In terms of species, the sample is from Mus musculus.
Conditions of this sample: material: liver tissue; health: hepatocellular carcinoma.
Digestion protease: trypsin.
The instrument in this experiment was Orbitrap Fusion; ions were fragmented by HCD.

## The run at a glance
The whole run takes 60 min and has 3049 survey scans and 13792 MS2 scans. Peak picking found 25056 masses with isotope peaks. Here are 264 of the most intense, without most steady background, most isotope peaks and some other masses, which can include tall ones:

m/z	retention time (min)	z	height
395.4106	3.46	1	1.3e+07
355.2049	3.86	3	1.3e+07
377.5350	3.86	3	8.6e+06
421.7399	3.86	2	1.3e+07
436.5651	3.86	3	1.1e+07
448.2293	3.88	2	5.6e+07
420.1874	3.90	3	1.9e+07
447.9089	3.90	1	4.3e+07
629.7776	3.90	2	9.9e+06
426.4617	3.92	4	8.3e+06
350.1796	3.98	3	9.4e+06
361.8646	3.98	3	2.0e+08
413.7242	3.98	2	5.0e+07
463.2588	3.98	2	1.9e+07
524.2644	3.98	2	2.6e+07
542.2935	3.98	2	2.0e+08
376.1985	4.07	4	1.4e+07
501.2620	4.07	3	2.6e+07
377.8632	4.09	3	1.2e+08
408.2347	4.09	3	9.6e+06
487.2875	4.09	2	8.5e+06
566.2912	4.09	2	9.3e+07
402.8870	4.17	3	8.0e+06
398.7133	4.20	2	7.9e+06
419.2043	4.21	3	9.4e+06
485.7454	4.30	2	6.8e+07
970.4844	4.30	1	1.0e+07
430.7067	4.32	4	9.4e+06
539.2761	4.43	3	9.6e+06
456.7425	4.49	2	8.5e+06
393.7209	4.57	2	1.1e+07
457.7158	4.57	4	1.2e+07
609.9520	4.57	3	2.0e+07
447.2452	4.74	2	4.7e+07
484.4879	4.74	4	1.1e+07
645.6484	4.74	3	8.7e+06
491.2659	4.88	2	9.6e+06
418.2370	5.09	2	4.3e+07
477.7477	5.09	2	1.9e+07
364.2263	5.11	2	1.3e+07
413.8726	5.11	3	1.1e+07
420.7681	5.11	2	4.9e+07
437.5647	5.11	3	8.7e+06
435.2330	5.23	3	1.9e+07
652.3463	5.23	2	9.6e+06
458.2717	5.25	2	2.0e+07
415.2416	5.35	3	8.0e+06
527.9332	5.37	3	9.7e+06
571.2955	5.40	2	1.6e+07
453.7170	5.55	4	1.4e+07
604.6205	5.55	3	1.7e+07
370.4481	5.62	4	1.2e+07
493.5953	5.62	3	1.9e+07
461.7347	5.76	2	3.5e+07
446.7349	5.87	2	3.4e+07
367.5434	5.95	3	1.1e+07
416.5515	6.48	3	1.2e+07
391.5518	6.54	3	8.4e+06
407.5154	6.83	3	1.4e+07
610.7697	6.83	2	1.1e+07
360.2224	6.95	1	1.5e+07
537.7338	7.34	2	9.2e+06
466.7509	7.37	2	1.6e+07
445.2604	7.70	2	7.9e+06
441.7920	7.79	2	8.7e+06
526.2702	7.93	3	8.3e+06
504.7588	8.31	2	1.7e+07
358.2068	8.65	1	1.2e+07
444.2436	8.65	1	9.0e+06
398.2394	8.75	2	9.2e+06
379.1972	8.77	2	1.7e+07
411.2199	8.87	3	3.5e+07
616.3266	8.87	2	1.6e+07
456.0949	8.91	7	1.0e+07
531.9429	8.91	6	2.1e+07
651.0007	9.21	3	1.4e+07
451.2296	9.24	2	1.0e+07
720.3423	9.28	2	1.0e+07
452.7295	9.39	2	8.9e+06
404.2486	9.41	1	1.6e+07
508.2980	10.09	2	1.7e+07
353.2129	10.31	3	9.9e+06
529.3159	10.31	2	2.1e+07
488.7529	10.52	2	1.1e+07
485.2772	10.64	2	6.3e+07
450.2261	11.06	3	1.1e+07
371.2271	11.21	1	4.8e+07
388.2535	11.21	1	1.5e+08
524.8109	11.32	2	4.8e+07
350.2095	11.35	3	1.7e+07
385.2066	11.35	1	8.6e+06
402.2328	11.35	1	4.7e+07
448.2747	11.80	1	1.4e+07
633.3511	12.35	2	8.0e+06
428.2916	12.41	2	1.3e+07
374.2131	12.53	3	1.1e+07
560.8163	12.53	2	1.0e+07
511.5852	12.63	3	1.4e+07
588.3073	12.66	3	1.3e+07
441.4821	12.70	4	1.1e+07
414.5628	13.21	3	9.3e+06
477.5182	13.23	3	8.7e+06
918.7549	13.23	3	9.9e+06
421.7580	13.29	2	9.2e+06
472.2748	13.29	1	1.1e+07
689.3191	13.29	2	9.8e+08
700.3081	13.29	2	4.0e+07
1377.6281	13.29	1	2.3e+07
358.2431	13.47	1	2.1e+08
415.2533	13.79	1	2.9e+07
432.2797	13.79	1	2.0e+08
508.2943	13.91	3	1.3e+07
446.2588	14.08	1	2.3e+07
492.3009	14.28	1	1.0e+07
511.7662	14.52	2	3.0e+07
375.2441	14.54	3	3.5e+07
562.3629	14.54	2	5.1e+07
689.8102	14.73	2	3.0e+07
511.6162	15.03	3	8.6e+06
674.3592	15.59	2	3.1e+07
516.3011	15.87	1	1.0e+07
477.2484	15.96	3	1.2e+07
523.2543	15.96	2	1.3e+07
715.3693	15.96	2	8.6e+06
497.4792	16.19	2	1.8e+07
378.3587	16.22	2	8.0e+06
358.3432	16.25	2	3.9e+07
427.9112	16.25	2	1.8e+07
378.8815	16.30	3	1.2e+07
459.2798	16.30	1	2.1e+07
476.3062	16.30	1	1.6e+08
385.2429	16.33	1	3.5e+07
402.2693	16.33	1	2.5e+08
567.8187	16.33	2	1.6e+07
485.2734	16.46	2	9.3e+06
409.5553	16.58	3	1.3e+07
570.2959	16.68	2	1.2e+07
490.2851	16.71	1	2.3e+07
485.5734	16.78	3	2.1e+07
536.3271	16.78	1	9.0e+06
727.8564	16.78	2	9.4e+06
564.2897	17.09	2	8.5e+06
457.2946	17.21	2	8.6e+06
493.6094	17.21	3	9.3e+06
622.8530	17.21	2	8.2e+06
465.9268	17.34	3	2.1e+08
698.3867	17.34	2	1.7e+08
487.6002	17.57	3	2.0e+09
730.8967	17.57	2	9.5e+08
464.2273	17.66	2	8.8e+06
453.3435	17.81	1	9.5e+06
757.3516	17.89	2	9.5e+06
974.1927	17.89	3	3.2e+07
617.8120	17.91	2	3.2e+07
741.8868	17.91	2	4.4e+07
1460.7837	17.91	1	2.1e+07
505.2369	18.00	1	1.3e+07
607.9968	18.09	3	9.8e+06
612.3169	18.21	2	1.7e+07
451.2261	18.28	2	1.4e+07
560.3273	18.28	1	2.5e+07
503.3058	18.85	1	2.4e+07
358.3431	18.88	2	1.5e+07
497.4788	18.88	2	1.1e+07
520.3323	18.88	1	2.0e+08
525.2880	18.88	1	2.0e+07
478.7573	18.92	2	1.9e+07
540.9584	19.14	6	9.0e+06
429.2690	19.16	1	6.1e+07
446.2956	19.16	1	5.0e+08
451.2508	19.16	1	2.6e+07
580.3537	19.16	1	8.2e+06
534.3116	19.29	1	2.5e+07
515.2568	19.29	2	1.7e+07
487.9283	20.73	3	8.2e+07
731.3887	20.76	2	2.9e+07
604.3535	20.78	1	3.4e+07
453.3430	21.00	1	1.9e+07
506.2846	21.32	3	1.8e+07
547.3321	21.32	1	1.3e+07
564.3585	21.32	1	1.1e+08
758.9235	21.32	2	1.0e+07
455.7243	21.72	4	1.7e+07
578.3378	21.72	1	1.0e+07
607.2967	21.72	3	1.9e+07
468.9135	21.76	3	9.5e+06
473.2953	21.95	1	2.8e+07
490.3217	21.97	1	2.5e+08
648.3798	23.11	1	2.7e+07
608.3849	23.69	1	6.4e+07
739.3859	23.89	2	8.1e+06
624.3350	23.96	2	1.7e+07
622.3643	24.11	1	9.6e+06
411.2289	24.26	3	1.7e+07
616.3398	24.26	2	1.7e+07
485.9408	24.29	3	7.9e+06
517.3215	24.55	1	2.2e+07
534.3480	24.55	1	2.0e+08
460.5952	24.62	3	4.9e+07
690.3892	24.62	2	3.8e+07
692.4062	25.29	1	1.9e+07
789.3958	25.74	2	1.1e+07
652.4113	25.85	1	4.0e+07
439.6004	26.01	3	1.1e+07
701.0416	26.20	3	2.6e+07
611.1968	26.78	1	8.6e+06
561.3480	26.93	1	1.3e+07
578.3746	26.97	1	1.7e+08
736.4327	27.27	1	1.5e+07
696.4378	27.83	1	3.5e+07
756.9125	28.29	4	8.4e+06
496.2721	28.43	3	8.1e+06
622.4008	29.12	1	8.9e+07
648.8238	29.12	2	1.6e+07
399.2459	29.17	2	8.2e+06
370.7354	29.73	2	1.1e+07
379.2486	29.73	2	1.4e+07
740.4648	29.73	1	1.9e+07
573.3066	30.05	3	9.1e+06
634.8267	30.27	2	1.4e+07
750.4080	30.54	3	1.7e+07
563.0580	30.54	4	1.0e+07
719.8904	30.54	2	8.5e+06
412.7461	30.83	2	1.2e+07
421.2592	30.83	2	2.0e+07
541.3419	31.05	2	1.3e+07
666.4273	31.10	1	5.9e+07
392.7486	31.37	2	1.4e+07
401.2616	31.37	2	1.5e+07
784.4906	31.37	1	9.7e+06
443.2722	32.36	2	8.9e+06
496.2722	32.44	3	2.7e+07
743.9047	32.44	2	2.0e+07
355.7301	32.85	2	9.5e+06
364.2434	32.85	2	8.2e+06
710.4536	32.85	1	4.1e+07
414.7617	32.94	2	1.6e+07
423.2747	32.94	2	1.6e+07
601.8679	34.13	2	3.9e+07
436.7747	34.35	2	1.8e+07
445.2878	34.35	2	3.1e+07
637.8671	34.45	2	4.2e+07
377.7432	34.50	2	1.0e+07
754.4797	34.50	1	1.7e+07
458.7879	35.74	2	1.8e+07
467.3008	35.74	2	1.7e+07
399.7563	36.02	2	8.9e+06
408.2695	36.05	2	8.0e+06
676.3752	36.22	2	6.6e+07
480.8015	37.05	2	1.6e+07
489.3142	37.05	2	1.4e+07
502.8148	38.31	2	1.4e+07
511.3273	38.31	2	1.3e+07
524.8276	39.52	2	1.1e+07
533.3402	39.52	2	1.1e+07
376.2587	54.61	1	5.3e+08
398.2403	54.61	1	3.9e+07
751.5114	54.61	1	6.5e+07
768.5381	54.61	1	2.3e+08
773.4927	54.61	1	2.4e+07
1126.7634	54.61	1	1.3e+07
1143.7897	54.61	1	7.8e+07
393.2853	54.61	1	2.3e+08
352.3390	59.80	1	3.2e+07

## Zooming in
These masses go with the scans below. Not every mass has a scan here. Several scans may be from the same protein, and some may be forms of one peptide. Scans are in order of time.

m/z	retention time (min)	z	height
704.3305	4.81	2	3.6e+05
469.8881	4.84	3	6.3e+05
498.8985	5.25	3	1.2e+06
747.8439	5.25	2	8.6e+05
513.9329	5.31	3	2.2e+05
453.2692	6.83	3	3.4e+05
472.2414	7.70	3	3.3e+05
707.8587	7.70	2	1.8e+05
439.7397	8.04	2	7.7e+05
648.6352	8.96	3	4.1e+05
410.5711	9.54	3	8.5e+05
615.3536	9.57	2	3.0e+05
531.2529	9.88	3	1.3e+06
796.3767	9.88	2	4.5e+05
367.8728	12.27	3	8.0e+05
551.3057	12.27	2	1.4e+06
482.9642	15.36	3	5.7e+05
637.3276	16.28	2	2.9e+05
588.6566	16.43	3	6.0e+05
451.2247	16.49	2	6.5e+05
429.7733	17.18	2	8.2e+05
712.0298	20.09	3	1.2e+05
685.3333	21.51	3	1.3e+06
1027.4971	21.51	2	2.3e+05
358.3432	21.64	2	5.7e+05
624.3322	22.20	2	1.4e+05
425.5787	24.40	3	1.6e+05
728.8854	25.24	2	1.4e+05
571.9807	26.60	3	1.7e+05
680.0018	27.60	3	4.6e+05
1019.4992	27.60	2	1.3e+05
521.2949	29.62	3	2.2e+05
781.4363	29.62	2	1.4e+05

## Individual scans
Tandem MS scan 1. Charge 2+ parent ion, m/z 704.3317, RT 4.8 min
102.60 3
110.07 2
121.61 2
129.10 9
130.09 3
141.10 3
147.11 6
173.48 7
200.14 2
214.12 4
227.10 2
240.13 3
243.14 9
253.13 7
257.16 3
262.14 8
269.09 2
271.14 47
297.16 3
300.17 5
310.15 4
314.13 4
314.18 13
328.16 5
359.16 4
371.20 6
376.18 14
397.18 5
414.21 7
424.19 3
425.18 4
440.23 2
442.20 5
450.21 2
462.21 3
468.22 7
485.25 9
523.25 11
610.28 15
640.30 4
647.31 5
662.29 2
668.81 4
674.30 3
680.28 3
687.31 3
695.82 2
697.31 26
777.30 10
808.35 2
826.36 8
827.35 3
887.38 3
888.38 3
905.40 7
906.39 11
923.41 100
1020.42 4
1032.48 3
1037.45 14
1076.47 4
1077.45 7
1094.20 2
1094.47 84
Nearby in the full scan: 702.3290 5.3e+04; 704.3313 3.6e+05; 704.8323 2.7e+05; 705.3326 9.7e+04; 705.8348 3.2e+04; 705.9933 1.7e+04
Fragment annotation:
- 147.11: y1 +K
- 262.14: y2 +D
- 376.18: y3 +N
- 523.25: y4 +F
- 610.28: y5 +S
- 697.31: y6 +S
- 826.36: y7 +E
- 923.41: y8 +P
- 462.21: y8(2+)
- 1037.45: y9 +N
- 1094.47: y10 +G
- 668.81: y11(2+) +K[+114.0429]
- 314.18: b2 +AK[+114.0429]
- 371.20: b3 +G
- 485.25: b4 +N
- 129.10: y1-18
- 130.09: y1-17
- 359.16: y3-17
- 680.28: y6-17
- 808.35: y7-18
- 905.40: y8-18
- 1020.42: y9-17
- 1076.47: y10-18
- 1077.45: y10-17
- 297.16: b2-17
- 468.22: b4-17
- 695.82: precursor-17(2+)
- 227.10: int. PE
- 300.17: int. K[+114.0429]G
- 314.13: int. PES
- 414.21: int. K[+114.0429]GN
Peptide matches:
* AK[+114.0429]GNPESSFNDK 0.99

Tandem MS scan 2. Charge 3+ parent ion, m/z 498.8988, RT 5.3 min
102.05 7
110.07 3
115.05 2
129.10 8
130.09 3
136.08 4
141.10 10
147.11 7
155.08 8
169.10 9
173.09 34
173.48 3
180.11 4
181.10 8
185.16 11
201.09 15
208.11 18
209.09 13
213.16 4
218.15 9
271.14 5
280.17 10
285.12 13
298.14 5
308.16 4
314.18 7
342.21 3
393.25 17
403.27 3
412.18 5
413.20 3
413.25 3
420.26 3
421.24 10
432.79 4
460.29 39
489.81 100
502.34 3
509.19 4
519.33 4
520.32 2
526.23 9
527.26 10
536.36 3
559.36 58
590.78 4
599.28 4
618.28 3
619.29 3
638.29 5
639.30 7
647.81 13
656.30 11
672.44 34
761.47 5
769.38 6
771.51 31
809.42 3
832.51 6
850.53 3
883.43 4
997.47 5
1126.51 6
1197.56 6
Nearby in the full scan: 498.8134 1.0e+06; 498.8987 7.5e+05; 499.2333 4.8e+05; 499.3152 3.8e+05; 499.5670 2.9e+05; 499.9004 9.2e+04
Fragment annotation:
- 285.12: y2 +HE
- 527.26: y3 +K[+114.0429]
- 656.30: y4 +E
- 769.38: y5 +L
- 883.43: y6 +N
- 997.47: y7 +N
- 1126.51: y8 +E
- 1197.56: y9 +A
- 599.28: y9(2+)
- 647.81: y10(2+) +P
- 201.09: b2 +AE
- 298.14: b3 +P
- 638.29: y4-18
- 639.30: y10-17(2+)
- 173.09: a2
- 412.18: int. PAEN
- 526.23: int. PAENN
- 102.05: immonium E
- 110.07: immonium H
Peptide matches:
* AEPAENNLEK[+114.0429]HE 0.99

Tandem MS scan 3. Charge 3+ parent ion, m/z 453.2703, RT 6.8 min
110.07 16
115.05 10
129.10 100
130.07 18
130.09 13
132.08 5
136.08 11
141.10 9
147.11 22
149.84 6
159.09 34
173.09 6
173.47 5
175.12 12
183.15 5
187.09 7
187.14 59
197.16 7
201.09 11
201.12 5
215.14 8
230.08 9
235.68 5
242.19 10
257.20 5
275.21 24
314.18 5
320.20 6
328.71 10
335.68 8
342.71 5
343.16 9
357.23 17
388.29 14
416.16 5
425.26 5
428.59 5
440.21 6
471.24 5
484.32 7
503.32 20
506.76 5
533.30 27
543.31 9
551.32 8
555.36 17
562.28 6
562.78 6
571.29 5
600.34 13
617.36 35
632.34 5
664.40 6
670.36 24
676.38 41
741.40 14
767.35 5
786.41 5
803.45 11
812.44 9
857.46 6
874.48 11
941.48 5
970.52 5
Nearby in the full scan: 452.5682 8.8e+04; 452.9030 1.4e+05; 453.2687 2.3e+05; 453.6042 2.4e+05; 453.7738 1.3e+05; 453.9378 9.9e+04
Fragment annotation:
- 147.11: y1 +K
- 275.21: y2 +K
- 388.29: y3 +I
- 503.32: y4 +D
- 617.36: y5 +N
- 803.45: y6 +W
- 874.48: y7 +A
- 242.19: b2 +KL
- 484.32: b3 +K[+114.0429]
- 555.36: b4 +A
- 970.52: b7 +WND
- 129.10: y1-18
- 130.09: y1-17
- 257.20: y2-18
- 600.34: y5-17
- 786.41: y6-17
- 343.16: int. NDI
- 416.16: int. WND
- 159.09: immonium W
Peptide matches:
* KLK[+114.0429]AWNDIKK 0.85
* K[+114.0429]LKAWNDIKK 0.15
Same sequence; the site is what is uncertain.

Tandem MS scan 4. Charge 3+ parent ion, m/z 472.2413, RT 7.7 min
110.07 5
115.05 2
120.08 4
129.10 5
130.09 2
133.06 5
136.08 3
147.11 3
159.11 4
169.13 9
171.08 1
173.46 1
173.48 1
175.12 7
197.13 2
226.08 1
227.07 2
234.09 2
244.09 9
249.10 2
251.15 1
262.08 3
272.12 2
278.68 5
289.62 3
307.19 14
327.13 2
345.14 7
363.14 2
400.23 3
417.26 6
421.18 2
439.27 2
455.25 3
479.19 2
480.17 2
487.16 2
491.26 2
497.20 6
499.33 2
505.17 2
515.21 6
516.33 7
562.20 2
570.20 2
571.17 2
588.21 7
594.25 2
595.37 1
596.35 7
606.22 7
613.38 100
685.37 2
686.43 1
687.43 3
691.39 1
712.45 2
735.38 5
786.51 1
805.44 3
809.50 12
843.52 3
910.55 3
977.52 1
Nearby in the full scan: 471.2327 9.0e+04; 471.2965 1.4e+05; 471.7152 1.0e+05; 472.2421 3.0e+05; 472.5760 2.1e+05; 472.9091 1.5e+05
Fragment annotation:
- 175.12: y1 +R
- 417.26: y2 +K[+114.0429]
- 516.33: y3 +V
- 613.38: y4 +P
- 307.19: y4(2+)
- 712.45: y5 +V
- 809.50: y6 +P
- 910.55: y7 +T
- 244.09: b2 +DQ
- 345.14: b3 +T
- 505.17: b4 +C[+57.0215]
- 606.22: b5 +T
- 400.23: y2-17
- 595.37: y4-18
- 596.35: y4-17
- 226.08: b2-18
- 227.07: b2-17
- 327.13: b3-18
- 487.16: b4-18
- 588.21: b5-18
- 169.13: int. PV-28
- 197.13: int. PV
- 234.09: int. TC[+57.0215]-28
- 262.08: int. TC[+57.0215]
- 363.14: int. TC[+57.0215]T
- 439.27: int. PVK[+114.0429]
Peptide matches:
* DQTC[+57.0215]TPVPVK[+114.0429]R 0.99

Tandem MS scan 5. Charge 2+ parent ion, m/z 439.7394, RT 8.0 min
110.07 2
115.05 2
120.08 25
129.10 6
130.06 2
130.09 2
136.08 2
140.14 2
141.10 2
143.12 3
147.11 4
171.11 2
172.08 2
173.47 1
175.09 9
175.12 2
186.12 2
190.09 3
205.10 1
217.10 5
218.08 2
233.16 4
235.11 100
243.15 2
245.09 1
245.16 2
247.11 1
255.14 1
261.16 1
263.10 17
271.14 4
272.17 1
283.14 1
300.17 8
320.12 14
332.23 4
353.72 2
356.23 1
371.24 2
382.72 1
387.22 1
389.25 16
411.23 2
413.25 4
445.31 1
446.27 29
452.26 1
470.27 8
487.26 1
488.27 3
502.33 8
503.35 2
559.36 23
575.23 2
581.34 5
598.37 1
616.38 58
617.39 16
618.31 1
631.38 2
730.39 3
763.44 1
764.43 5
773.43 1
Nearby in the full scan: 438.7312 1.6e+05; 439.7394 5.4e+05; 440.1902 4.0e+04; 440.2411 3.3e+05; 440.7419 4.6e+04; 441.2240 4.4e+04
Fragment annotation:
- 147.11: y1 +K
- 389.25: y2 +K[+114.0429]
- 446.27: y3 +G
- 559.36: y4 +L
- 616.38: y5 +G
- 763.44: y6 +F
- 263.10: b2 +DF
- 320.12: b3 +G
- 129.10: y1-18
- 130.09: y1-17
- 371.24: y2-18
- 245.09: b2-18
- 235.11: a2
- 143.12: int. GL-28
- 171.11: int. GL
- 205.10: int. FG
- 272.17: int. GK[+114.0429]-28
- 300.17: int. GK[+114.0429]
- 413.25: int. LGK[+114.0429]
- 470.27: int. GLGK[+114.0429]
- 120.08: immonium F
Peptide matches:
* DFGLGK[+114.0429]K 0.99

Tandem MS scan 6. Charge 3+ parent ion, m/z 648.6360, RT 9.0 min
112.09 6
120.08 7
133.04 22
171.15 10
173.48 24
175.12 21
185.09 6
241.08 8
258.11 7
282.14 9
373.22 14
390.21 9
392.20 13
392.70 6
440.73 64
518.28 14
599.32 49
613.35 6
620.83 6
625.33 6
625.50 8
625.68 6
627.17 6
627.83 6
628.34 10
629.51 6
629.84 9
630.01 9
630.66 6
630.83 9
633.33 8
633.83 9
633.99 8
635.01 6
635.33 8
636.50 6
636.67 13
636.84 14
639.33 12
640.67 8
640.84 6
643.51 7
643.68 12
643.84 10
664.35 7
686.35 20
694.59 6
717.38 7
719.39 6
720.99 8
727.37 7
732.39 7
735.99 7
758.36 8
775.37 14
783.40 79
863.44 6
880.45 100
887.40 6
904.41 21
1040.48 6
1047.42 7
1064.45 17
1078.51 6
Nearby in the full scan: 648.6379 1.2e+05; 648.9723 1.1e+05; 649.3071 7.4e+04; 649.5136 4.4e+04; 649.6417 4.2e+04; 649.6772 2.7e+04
Fragment annotation:
- 175.12: y1 +R
- 373.22: y3 +PT
- 599.32: y5 +PE
- 686.35: y6 +S
- 783.40: y7 +P
- 392.20: y7(2+)
- 880.45: y8 +P
- 440.73: y8(2+)
- 1040.48: y9 +C[+57.0215]
- 390.21: b2 +K[+114.0429]F
- 518.28: b3 +Q
- 775.37: b5 +EQ
- 904.41: b6 +E
- 1064.45: b7 +C[+57.0215]
- 863.44: y8-17
- 887.40: b6-17
- 1047.42: b7-17
- 185.09: int. PS
- 258.11: int. QE
- 282.14: int. PPS
- 112.09: immonium R-17
- 120.08: immonium F
- 133.04: immonium C(cam)
Peptide matches:
* K[+114.0429]FQEQEC[+57.0215]PPSPEPTR 0.99

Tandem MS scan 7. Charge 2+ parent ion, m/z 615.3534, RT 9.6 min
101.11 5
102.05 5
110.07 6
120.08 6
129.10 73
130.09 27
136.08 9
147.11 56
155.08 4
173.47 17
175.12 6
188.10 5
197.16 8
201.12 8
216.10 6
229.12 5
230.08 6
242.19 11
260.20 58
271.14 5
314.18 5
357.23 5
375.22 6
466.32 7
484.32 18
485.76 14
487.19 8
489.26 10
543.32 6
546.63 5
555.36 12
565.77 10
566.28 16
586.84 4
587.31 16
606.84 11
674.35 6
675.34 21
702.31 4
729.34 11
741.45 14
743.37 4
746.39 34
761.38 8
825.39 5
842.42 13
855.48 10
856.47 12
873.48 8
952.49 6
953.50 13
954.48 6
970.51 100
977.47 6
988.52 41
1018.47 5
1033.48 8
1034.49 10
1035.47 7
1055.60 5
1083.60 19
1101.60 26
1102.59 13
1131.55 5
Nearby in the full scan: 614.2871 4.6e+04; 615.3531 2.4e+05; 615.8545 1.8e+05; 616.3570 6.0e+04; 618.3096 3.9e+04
Against scan 3, this peptide measures about 128.10 Da lighter. Shared peaks include that scan's b2, b3, b4, b7 and y1. Moved by the same mass: scan 3's y3 to 260.20 (y2 here), y4 to 375.22 (y3 here), y5 to 489.26 (y4 here), y6 to 675.34 (y5 here), y7 to 746.39 (y6 here).
Fragment annotation:
- 147.11: y1 +K
- 260.20: y2 +I
- 375.22: y3 +D
- 489.26: y4 +N
- 675.34: y5 +W
- 746.39: y6 +A
- 988.52: y7 +K[+114.0429]
- 1101.60: y8 +L
- 242.19: b2 +KL
- 484.32: b3 +K[+114.0429]
- 555.36: b4 +A
- 741.45: b5 +W
- 855.48: b6 +N
- 970.51: b7 +D
- 485.76: b7(2+)
- 1083.60: b8 +I
- 129.10: y1-18
- 130.09: y1-17
- 466.32: b3-18
- 952.49: b7-18
- 953.50: b7-17
- 101.11: a1
- 1055.60: a8
- 606.84: precursor-17(2+)
- 201.12: int. DI-28
- 229.12: int. DI
- 230.08: int. ND
- 314.18: int. K[+114.0429]A
- 487.19: int. AWND
Peptide matches:
* KLK[+114.0429]AWNDIK 0.99

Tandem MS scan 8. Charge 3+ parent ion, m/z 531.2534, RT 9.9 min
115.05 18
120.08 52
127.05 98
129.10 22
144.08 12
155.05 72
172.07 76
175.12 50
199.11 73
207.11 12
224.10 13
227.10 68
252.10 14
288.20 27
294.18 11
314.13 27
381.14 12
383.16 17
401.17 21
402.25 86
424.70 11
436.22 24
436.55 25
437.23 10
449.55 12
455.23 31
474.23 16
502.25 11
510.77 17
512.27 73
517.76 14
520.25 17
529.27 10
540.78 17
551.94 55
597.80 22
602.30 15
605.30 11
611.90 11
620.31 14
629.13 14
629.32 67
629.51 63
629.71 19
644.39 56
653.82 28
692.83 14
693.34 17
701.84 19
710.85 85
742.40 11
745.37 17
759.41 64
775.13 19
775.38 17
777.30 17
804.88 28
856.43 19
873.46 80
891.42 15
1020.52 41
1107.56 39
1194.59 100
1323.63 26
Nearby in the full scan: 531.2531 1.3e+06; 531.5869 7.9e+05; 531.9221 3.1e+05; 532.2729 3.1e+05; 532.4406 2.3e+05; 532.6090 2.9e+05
Fragment annotation:
- 175.12: y1 +R
- 288.20: y2 +L
- 402.25: y3 +N
- 644.39: y4 +K[+114.0429]
- 759.41: y5 +D
- 873.46: y6 +N
- 437.23: y6(2+)
- 1020.52: y7 +F
- 510.77: y7(2+)
- 1107.56: y8 +S
- 1194.59: y9 +S
- 597.80: y9(2+)
- 1323.63: y10 +E
- 710.85: y11(2+) +P
- 474.23: y11(3+)
- 172.07: b2 +GN
- 856.43: y6-17
- 502.25: y7-17(2+)
- 701.84: y11-18(2+)
- 155.05: b2-17
- 252.10: b3-17
- 381.14: b4-17
- 144.08: a2
- 199.11: int. PE-28
- 227.10: int. PE
- 314.13: int. PES
- 401.17: int. PESS
- 120.08: immonium F
Peptide matches:
* GNPESSFNDK[+114.0429]NLR 0.99

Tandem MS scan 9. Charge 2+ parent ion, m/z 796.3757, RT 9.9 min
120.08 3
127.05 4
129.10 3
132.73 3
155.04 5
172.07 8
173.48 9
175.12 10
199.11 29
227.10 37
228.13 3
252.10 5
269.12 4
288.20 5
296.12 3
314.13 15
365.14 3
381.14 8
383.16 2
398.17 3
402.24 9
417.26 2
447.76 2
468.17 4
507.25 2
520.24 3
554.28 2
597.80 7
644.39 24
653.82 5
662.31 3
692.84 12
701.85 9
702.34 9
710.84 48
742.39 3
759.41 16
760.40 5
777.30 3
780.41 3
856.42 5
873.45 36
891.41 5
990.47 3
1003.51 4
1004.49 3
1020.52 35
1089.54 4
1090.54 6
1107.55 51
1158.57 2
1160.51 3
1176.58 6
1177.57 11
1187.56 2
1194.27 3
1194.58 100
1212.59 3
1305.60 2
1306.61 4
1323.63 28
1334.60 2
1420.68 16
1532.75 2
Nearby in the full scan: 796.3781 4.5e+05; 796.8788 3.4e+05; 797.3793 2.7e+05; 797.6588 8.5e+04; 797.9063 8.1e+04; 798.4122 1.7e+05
The same neutral mass as scan 8, in a different charge state and at about the same time. Shared peaks include scan 8's y5, y6, y7, y8, y9, y9(2+), y10 and y11(2+).
Fragment annotation:
- 175.12: y1 +R
- 288.20: y2 +L
- 402.24: y3 +N
- 644.39: y4 +K[+114.0429]
- 759.41: y5 +D
- 873.45: y6 +N
- 1020.52: y7 +F
- 1107.55: y8 +S
- 554.28: y8(2+)
- 1194.58: y9 +S
- 597.80: y9(2+)
- 1323.63: y10 +E
- 662.31: y10(2+)
- 1420.68: y11 +P
- 710.84: y11(2+)
- 172.07: b2 +GN
- 269.12: b3 +P
- 398.17: b4 +E
- 742.39: y5-17
- 856.42: y6-17
- 1089.54: y8-18
- 1176.58: y9-18
- 1177.57: y9-17
- 702.34: y11-17(2+)
- 155.04: b2-17
- 252.10: b3-17
- 381.14: b4-17
- 468.17: b5-17
- 199.11: int. PE-28
- 227.10: int. PE
- 228.13: int. NL
- 296.12: int. PES-18
- 314.13: int. PES
- 120.08: immonium F
Peptide matches:
* GNPESSFNDK[+114.0429]NLR 0.99

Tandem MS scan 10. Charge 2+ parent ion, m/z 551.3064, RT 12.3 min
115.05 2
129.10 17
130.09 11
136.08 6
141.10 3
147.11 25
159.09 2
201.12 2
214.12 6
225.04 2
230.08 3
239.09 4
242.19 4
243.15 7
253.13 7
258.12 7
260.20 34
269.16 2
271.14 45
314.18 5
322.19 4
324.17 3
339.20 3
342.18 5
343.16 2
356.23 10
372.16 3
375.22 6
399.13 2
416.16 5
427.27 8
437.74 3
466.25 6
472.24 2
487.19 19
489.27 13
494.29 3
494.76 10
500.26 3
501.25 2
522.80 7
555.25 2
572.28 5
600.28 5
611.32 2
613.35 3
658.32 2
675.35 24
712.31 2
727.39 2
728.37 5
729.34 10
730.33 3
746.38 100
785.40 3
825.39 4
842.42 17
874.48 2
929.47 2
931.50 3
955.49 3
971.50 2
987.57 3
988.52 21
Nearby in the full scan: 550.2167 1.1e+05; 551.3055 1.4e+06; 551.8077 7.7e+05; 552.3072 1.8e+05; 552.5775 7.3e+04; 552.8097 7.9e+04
Against scan 7, this peptide measures about 128.09 Da lighter. Shared peaks include that scan's y1, y2, y3, y4, y5, y6 and y7. Shifted by that mass: that scan's b3 to 356.23 (b2 here), b4 to 427.27 (b3 here), b5 to 613.35 (b4 here), b6 to 727.39 (b5 here), b7 to 842.42 (b6 here).
Fragment annotation:
- 147.11: y1 +K
- 260.20: y2 +I
- 375.22: y3 +D
- 489.27: y4 +N
- 675.35: y5 +W
- 746.38: y6 +A
- 988.52: y7 +K[+114.0429]
- 494.76: y7(2+)
- 356.23: b2 +LK[+114.0429]
- 427.27: b3 +A
- 613.35: b4 +W
- 727.39: b5 +N
- 842.42: b6 +D
- 129.10: y1-18
- 130.09: y1-17
- 242.19: y2-18
- 472.24: y4-17
- 658.32: y5-17
- 728.37: y6-18
- 971.50: y7-17
- 339.20: b2-17
- 825.39: b6-17
- 230.08: int. ND
- 258.12: int. AW
- 314.18: int. K[+114.0429]A
- 343.16: int. NDI
- 372.16: int. AWN
- 416.16: int. WND
- 487.19: int. AWND
- 500.26: int. K[+114.0429]AW
- 159.09: immonium W
Peptide matches:
* LK[+114.0429]AWNDIK 0.99

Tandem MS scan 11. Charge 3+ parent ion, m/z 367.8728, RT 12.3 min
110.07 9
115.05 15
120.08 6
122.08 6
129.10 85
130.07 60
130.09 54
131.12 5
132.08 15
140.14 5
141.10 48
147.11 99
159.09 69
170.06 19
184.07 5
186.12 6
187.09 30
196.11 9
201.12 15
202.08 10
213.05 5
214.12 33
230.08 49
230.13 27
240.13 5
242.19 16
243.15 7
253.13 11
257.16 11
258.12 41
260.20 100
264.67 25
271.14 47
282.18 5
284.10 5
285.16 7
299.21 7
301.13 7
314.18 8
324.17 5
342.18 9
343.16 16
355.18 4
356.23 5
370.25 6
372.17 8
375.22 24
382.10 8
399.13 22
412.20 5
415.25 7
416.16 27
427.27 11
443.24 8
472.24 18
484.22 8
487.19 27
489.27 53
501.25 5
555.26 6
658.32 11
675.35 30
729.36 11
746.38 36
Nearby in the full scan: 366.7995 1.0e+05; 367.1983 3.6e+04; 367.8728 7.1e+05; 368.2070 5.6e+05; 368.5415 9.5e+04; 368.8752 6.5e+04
The same neutral mass as scan 10, at another charge and at about the same time. The peaks in common include scan 10's b2, b3, y1, y2, y3, y4, y5 and y6.
Fragment annotation:
- 147.11: y1 +K
- 260.20: y2 +I
- 375.22: y3 +D
- 489.27: y4 +N
- 675.35: y5 +W
- 746.38: y6 +A
- 356.23: b2 +LK[+114.0429]
- 427.27: b3 +A
- 129.10: y1-18
- 130.09: y1-17
- 242.19: y2-18
- 472.24: y4-17
- 658.32: y5-17
- 729.36: y6-17
- 343.16: int. NDI
- 372.17: int. AWN
- 416.16: int. WND
- 487.19: int. AWND
- 159.09: immonium W
Peptide matches:
* LK[+114.0429]AWNDIK 0.99

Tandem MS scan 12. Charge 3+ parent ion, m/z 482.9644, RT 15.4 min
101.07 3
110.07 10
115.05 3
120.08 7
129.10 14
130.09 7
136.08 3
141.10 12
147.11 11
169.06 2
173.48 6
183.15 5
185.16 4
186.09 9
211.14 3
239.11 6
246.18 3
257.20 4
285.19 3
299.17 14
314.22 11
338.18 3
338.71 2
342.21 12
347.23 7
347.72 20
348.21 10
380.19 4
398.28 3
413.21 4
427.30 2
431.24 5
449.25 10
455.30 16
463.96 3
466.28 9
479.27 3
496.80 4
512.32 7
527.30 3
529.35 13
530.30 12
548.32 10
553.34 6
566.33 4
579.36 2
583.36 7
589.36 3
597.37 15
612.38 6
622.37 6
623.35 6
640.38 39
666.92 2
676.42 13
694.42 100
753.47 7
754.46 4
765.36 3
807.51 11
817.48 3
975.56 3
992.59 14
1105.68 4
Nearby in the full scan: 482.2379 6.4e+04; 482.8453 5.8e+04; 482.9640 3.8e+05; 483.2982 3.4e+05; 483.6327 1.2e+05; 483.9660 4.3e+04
Fragment annotation:
- 147.11: y1 +K
- 246.18: y2 +V
- 347.23: y3 +T
- 597.37: y5 +LH
- 694.42: y6 +P
- 347.72: y6(2+)
- 807.51: y7 +L
- 992.59: y9 +GQ
- 496.80: y9(2+)
- 1105.68: y10 +I
- 553.34: y10(2+)
- 342.21: b2 +K[+114.0429]V
- 455.30: b3 +I
- 512.32: b4 +G
- 640.38: b5 +Q
- 753.47: b6 +L
- 129.10: y1-18
- 130.09: y1-17
- 466.28: y4-18
- 579.36: y5-18
- 676.42: y6-18
- 338.71: y6-18(2+)
- 975.56: y9-17
- 622.37: b5-18
- 623.35: b5-17
- 314.22: a2
- 427.30: a3
- 612.38: a5
- 183.15: int. LP-28
- 186.09: int. GQ
- 211.14: int. LP
- 239.11: int. HT
- 299.17: int. IGQ
- 338.18: int. HTV
- 449.25: int. PLHT
- 548.32: int. PLHTV
- 101.07: immonium Q
- 110.07: immonium H
Peptide matches:
* K[+114.0429]VIGQLPLHTVK 0.99

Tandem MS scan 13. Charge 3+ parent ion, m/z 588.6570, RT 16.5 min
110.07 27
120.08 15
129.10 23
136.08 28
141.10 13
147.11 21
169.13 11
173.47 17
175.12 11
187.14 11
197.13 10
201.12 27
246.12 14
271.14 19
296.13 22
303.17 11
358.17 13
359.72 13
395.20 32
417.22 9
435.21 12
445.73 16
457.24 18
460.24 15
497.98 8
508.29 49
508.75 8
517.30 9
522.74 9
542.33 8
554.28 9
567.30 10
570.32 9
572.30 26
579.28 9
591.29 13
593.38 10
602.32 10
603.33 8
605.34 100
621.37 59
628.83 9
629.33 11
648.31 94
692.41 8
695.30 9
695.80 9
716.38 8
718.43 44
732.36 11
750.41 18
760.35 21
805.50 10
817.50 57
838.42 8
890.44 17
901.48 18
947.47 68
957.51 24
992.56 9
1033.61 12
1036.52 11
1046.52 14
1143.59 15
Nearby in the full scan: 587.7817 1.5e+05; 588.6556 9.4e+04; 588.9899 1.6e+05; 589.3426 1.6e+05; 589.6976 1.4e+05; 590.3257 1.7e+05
Fragment annotation:
- 147.11: y1 +K
- 591.29: y6
- 648.31: y7 +G
- 890.44: y8 +K[+114.0429]
- 445.73: y8(2+)
- 947.47: y9 +G
- 1046.52: y10 +V
- 1143.59: y11 +P
- 572.30: y11(2+)
- 296.13: b3 +GTH
- 395.20: b4 +V
- 508.29: b5 +I
- 621.37: b6 +I
- 718.43: b7 +P
- 359.72: b7(2+)
- 817.50: b8 +V
- 716.38: b15(2+)
- 129.10: y1-18
- 593.38: a6
- 169.13: int. PV-28
- 197.13: int. PV
- 110.07: immonium H
Peptide matches:
* GTHVIIPVGK[+114.0429]GGSGGWK 0.99

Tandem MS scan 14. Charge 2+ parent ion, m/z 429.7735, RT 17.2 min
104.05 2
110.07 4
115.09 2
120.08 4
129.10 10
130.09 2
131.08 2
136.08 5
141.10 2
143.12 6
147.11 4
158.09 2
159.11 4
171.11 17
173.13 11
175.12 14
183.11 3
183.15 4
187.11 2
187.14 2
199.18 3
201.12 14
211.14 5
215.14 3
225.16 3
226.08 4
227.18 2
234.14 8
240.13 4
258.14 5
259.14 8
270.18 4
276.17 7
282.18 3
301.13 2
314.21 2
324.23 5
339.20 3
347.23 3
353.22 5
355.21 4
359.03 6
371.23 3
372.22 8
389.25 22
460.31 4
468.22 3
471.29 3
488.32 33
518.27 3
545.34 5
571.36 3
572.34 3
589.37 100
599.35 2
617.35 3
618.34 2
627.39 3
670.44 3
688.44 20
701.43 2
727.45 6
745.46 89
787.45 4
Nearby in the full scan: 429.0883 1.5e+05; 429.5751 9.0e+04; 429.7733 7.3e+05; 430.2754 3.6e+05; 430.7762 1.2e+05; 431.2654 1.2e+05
Fragment annotation:
- 175.12: y1 +R
- 276.17: y2 +T
- 389.25: y3 +L
- 488.32: y4 +V
- 589.37: y5 +T
- 745.46: y7 +GV
- 171.11: b2 +LG
- 270.18: b3 +V
- 371.23: b4 +T
- 158.09: y1-17
- 259.14: y2-17
- 372.22: y3-17
- 471.29: y4-17
- 571.36: y5-18
- 572.34: y5-17
- 727.45: y7-18
- 353.22: b4-18
- 143.12: a2
- 173.13: int. VT-28
- 183.11: int. VT-18
- 187.14: int. LT-28
- 201.12: int. VT
- 215.14: int. LT
- 240.13: int. GVT-18
- 258.14: int. GVT
- 314.21: int. TVL
Peptide matches:
* LGVTVLTR 0.99

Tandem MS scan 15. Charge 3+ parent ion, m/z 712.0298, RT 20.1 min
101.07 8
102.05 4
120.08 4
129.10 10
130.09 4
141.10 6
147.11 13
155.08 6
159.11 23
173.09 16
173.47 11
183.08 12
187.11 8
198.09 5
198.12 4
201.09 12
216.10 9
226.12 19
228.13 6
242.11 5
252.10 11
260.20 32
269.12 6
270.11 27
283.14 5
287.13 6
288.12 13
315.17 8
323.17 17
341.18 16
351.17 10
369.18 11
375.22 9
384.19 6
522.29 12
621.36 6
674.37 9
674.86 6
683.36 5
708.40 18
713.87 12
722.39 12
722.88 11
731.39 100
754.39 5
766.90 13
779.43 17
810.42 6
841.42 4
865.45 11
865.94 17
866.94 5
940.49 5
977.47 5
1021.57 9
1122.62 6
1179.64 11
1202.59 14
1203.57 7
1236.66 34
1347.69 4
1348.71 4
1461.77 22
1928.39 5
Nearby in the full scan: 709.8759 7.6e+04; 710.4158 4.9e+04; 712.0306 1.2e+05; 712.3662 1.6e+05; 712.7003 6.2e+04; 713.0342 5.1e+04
Fragment annotation:
- 147.11: y1 +K
- 260.20: y2 +L
- 375.22: y3 +D
- 522.29: y4 +F
- 621.36: y5 +V
- 708.40: y6 +S
- 779.43: y7 +A
- 1021.57: y8 +K[+114.0429]
- 1122.62: y9 +T
- 1179.64: y10 +G
- 1236.66: y11 +G
- 1461.77: y13 +PQ
- 731.39: y13(2+)
- 766.90: y14(2+) +A
- 810.42: y15(2+) +S
- 201.09: b2 +EA
- 288.12: b3 +S
- 129.10: y1-18
- 130.09: y1-17
- 1347.69: y12-17
- 722.39: y13-18(2+)
- 722.88: y13-17(2+)
- 865.45: y16-18(2+)
- 865.94: y16-17(2+)
- 183.08: b2-18
- 270.11: b3-18
- 369.18: b4-18
- 102.05: a1
- 173.09: a2
- 159.11: int. SV-28
- 187.11: int. SV
- 198.09: int. QS-18
- 198.12: int. PQ-28
- 216.10: int. QS
- 226.12: int. PQ
- 228.13: int. VQ
- 269.12: int. QSA-18
- 283.14: int. PQG
- 287.13: int. QSA
- 315.17: int. SVQ
- 384.19: int. QSAP
- 101.07: immonium Q
- 120.08: immonium F
Peptide matches:
* EASVQSAPQGGTK[+114.0429]ASVFDLK 0.99

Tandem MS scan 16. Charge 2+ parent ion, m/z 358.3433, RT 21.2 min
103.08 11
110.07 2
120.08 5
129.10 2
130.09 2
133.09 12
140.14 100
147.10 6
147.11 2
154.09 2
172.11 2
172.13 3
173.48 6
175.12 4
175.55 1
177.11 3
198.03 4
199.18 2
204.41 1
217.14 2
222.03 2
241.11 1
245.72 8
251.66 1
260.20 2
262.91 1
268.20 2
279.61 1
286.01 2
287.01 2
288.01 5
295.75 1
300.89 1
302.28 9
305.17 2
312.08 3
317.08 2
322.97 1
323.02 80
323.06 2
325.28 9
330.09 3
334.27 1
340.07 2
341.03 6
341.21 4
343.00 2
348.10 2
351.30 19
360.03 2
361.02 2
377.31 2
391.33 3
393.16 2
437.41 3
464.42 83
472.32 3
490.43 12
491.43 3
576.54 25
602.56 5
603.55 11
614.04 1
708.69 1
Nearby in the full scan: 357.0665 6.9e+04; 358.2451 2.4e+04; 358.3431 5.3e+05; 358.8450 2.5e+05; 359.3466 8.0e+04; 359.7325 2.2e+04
Fragment annotation: nothing assigned
Peptide matches: none found

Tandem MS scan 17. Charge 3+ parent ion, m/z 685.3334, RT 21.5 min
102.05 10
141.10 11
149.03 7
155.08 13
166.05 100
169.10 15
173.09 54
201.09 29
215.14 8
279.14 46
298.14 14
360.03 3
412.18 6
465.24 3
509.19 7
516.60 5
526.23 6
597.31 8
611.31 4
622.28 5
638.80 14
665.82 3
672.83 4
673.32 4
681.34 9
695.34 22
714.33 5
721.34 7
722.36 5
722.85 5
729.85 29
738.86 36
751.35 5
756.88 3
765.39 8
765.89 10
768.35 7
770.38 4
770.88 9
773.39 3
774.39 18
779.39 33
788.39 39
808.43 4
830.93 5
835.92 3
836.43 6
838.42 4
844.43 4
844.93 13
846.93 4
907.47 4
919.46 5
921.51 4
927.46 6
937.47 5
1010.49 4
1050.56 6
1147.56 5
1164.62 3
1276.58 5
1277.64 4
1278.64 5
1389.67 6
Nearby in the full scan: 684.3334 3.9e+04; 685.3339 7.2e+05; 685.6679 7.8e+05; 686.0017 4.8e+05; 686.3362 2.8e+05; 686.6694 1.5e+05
Compared with scan 2, the neutral mass is about 559.30 Da heavier. Recurring here: that scan's b2 and b3. Moved by the same mass, divided by the ion's charge: scan 2's y2 to 844.43 (y7 here), y10(2+) to 927.46 (y15(2+) here).
Fragment annotation:
- 166.05: y1 +M[+15.9949]
- 279.14: y2 +I
- 465.24: y4 +SV
- 844.43: y7 +HEL
- 927.46: y15(2+)
- 201.09: b2 +AE
- 298.14: b3 +P
- 215.14: y2-64
- 770.38: y12-17(2+)
- 173.09: a2
- 412.18: int. PAEN
- 526.23: int. PAENN
- 102.05: immonium E
Peptide matches:
* AEPAENNLEK[+114.0429]HELSVIM[+15.9949] 0.90

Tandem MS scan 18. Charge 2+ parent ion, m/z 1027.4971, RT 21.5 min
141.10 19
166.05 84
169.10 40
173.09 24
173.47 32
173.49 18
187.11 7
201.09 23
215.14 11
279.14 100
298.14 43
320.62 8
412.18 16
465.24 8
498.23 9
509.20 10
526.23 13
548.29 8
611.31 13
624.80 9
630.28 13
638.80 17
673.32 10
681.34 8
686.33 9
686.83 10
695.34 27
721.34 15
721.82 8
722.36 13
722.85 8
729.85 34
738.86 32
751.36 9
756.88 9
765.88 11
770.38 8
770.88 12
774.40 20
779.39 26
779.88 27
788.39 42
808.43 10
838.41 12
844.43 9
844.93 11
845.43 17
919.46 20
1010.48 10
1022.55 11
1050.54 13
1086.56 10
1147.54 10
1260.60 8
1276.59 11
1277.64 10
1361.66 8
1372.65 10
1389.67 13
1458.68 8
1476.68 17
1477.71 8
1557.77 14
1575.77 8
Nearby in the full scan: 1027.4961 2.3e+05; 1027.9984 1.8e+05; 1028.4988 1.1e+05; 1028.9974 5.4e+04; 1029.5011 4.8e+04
The same neutral mass as scan 17, at another charge and at about the same time. The peaks in common include that scan's b2, b3, y1, y2, y4 and y7.
Fragment annotation:
- 166.05: y1 +M[+15.9949]
- 279.14: y2 +I
- 465.24: y4 +SV
- 844.43: y7 +HEL
- 1086.56: y8 +K[+114.0429]
- 201.09: b2 +AE
- 298.14: b3 +P
- 1476.68: b12
- 215.14: y2-64
- 770.38: y12-17(2+)
- 173.09: a2
- 412.18: int. PAEN
- 770.88: y12-17(2+) 13C
Peptide matches:
* AEPAENNLEK[+114.0429]HELSVIM[+15.9949] 0.99

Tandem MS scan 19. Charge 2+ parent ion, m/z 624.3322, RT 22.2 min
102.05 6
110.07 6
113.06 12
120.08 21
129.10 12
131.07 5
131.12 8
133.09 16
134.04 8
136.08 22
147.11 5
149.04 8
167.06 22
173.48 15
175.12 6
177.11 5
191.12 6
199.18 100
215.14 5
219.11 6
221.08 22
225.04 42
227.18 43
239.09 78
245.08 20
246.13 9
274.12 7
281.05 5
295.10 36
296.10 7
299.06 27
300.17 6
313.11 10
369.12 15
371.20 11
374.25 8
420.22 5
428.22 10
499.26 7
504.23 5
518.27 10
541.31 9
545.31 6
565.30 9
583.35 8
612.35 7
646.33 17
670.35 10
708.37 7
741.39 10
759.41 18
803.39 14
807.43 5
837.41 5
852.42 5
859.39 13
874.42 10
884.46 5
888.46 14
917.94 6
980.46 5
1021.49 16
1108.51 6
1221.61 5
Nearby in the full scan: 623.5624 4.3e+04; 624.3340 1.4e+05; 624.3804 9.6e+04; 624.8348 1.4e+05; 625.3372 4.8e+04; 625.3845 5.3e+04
Fragment annotation: nothing assigned
Peptide matches: no reliable match

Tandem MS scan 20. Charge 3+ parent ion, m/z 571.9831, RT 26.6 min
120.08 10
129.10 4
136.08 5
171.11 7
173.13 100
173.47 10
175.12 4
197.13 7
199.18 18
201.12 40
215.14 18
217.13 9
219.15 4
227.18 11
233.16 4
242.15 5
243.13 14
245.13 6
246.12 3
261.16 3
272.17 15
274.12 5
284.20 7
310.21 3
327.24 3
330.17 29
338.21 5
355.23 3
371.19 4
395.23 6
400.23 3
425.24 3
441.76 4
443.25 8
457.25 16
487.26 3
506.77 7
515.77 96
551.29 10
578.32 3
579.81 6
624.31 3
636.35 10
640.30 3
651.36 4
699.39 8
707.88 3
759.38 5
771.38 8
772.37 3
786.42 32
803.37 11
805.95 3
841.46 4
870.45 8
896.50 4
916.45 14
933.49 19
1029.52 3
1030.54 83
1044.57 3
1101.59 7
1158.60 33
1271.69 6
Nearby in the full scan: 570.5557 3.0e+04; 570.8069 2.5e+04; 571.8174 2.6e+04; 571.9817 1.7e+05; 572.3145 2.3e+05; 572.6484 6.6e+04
Fragment annotation:
- 175.12: y1 +R
- 272.17: y2 +P
- 400.23: y3 +Q
- 457.25: y4 +G
- 699.39: y5 +K[+114.0429]
- 786.42: y6 +S
- 933.49: y7 +F
- 1030.54: y8 +P
- 515.77: y8(2+)
- 1101.59: y9 +A
- 551.29: y9(2+)
- 1158.60: y10 +G
- 579.81: y10(2+)
- 1271.69: y11 +I
- 636.35: y11(2+)
- 201.12: b2 +SL
- 330.17: b3 +E
- 443.25: b4 +I
- 506.77: y8-18(2+)
- 425.24: b4-18
- 173.13: a2
- 171.11: int. IG
- 199.18: int. II-28
- 215.14: int. LE-28
- 217.13: int. PF-28
- 227.18: int. II
- 242.15: int. IGA
- 243.13: int. LE
- 245.13: int. PF
- 284.20: int. IIG
- 355.23: int. IIGA
- 759.38: int. PFSK[+114.0429]GQ
- 120.08: immonium F
Peptide matches:
* SLEIIGAPFSK[+114.0429]GQPR 0.99

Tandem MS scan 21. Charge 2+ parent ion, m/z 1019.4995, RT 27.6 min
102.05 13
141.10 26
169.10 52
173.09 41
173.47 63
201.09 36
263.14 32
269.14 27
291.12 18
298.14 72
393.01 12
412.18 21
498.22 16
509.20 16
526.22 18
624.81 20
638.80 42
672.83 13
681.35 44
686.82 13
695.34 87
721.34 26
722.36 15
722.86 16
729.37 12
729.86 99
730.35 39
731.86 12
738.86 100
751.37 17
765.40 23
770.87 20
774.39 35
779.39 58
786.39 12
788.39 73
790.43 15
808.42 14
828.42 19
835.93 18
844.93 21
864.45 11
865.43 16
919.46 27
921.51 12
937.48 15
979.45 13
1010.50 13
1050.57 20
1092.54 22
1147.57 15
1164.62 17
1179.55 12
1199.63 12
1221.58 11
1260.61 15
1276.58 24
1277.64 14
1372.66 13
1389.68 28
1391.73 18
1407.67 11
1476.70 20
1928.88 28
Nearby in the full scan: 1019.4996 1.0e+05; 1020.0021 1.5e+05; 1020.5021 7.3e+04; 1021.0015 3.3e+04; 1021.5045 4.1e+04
Against scan 17, this peptide measures about 15.99 Da lighter. Recurring here: scan 17's b2 and b3. Shifted by that mass, divided by the ion's charge: scan 17's y2 to 263.14, y7 to 828.42, y15(2+) to 919.46.
Fragment annotation:
- 263.14: y2 +IM
- 828.42: y7
- 1199.63: y9 +EK[+114.0429]
- 919.46: y15(2+)
- 201.09: b2 +AE
- 298.14: b3 +P
- 498.22: b5 +AE
- 1476.70: b12
- 173.09: a2
- 1010.50: precursor-18(2+)
- 102.05: immonium E
Peptide matches:
* AEPAENNLEK[+114.0429]HELSVIM 0.90

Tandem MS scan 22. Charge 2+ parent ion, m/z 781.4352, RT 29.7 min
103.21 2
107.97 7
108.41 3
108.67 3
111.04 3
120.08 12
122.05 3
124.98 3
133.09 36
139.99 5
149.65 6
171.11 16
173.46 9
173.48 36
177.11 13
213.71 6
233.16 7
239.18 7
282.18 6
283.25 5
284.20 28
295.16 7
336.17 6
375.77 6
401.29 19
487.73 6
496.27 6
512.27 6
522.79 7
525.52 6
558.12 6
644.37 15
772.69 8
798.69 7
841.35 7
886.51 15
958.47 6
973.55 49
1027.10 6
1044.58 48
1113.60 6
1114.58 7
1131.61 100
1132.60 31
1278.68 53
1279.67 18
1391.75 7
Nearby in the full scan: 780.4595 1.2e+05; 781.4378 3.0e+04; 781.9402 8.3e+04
Fragment annotation:
- 401.29: y3 +LLR
- 644.37: y5 +QD
- 886.51: y6 +K[+114.0429]
- 973.55: y7 +S
- 1044.58: y8 +A
- 522.79: y8(2+)
- 1131.61: y9 +S
- 1278.68: y10 +F
- 1391.75: y11 +L
- 171.11: b2 +GL
- 284.20: b3 +L
- 1113.60: y9-18
- 1114.58: y9-17
- 120.08: immonium F
Peptide matches:
* GLLFSASK[+114.0429]QDLLR 0.99

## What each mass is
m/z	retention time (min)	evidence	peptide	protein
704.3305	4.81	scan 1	AK[+114.0429]GNPESSFNDK	Cyp2d26
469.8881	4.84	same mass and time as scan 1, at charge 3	AK[+114.0429]GNPESSFNDK	Cyp2d26
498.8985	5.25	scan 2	AEPAENNLEK[+114.0429]HE	Aqp9
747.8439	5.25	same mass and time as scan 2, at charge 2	AEPAENNLEK[+114.0429]HE	Aqp9
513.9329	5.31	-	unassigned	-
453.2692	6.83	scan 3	KLK[+114.0429]AWNDIKK (site uncertain)	Rpl4
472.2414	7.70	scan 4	DQTC[+57.0215]TPVPVK[+114.0429]R	Dpys
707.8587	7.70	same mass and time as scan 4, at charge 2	DQTC[+57.0215]TPVPVK[+114.0429]R	Dpys
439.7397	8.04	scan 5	DFGLGK[+114.0429]K	Cyp2d26
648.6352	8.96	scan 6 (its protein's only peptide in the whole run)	K[+114.0429]FQEQEC[+57.0215]PPSPEPTR	Rras2 (rests on one peptide)
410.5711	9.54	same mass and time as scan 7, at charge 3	KLK[+114.0429]AWNDIK	Rpl4
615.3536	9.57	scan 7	KLK[+114.0429]AWNDIK	Rpl4
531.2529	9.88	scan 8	GNPESSFNDK[+114.0429]NLR	Cyp2d26
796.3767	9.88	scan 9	GNPESSFNDK[+114.0429]NLR	Cyp2d26
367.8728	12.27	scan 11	LK[+114.0429]AWNDIK	Rpl4
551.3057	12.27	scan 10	LK[+114.0429]AWNDIK	Rpl4
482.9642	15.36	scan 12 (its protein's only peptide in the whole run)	K[+114.0429]VIGQLPLHTVK	Rnf149 (rests on one peptide)
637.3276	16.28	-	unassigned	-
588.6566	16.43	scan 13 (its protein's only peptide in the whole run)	GTHVIIPVGK[+114.0429]GGSGGWK	Tgm1 (rests on one peptide)
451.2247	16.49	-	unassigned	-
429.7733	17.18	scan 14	LGVTVLTR	Cbr3
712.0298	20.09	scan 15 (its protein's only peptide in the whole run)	EASVQSAPQGGTK[+114.0429]ASVFDLK	Slc67a1 (rests on one peptide)
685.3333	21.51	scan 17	AEPAENNLEK[+114.0429]HELSVIM[+15.9949]	Aqp9
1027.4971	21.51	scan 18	AEPAENNLEK[+114.0429]HELSVIM[+15.9949]	Aqp9
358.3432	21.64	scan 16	unassigned	-
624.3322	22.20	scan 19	unassigned	-
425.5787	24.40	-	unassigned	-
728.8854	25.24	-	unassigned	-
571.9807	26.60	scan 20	SLEIIGAPFSK[+114.0429]GQPR	Arg1
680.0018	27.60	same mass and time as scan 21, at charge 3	AEPAENNLEK[+114.0429]HELSVIM	Aqp9
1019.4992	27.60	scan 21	AEPAENNLEK[+114.0429]HELSVIM	Aqp9
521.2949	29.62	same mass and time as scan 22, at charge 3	GLLFSASK[+114.0429]QDLLR	Sec14l2
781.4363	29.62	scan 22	GLLFSASK[+114.0429]QDLLR	Sec14l2

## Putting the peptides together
- Scans 1, 5, 8 and 9: 3 peptides of Cytochrome P450 2D26 (Cyp2d26, Q8CIM7). These scans cover residues 144-150 and 285-299 of its 500 residues.
- Scans 2, 17, 18 and 21: 2 peptides of Aquaporin-9 (Aqp9, Q9JJJ3). These scans cover residues 279-295 of its 295 residues.
- Scans 3, 7, 10 and 11: 3 peptides of Large ribosomal subunit protein uL4 (Rpl4, Q9D8E6). These scans cover residues 173-182 of its 419 residues.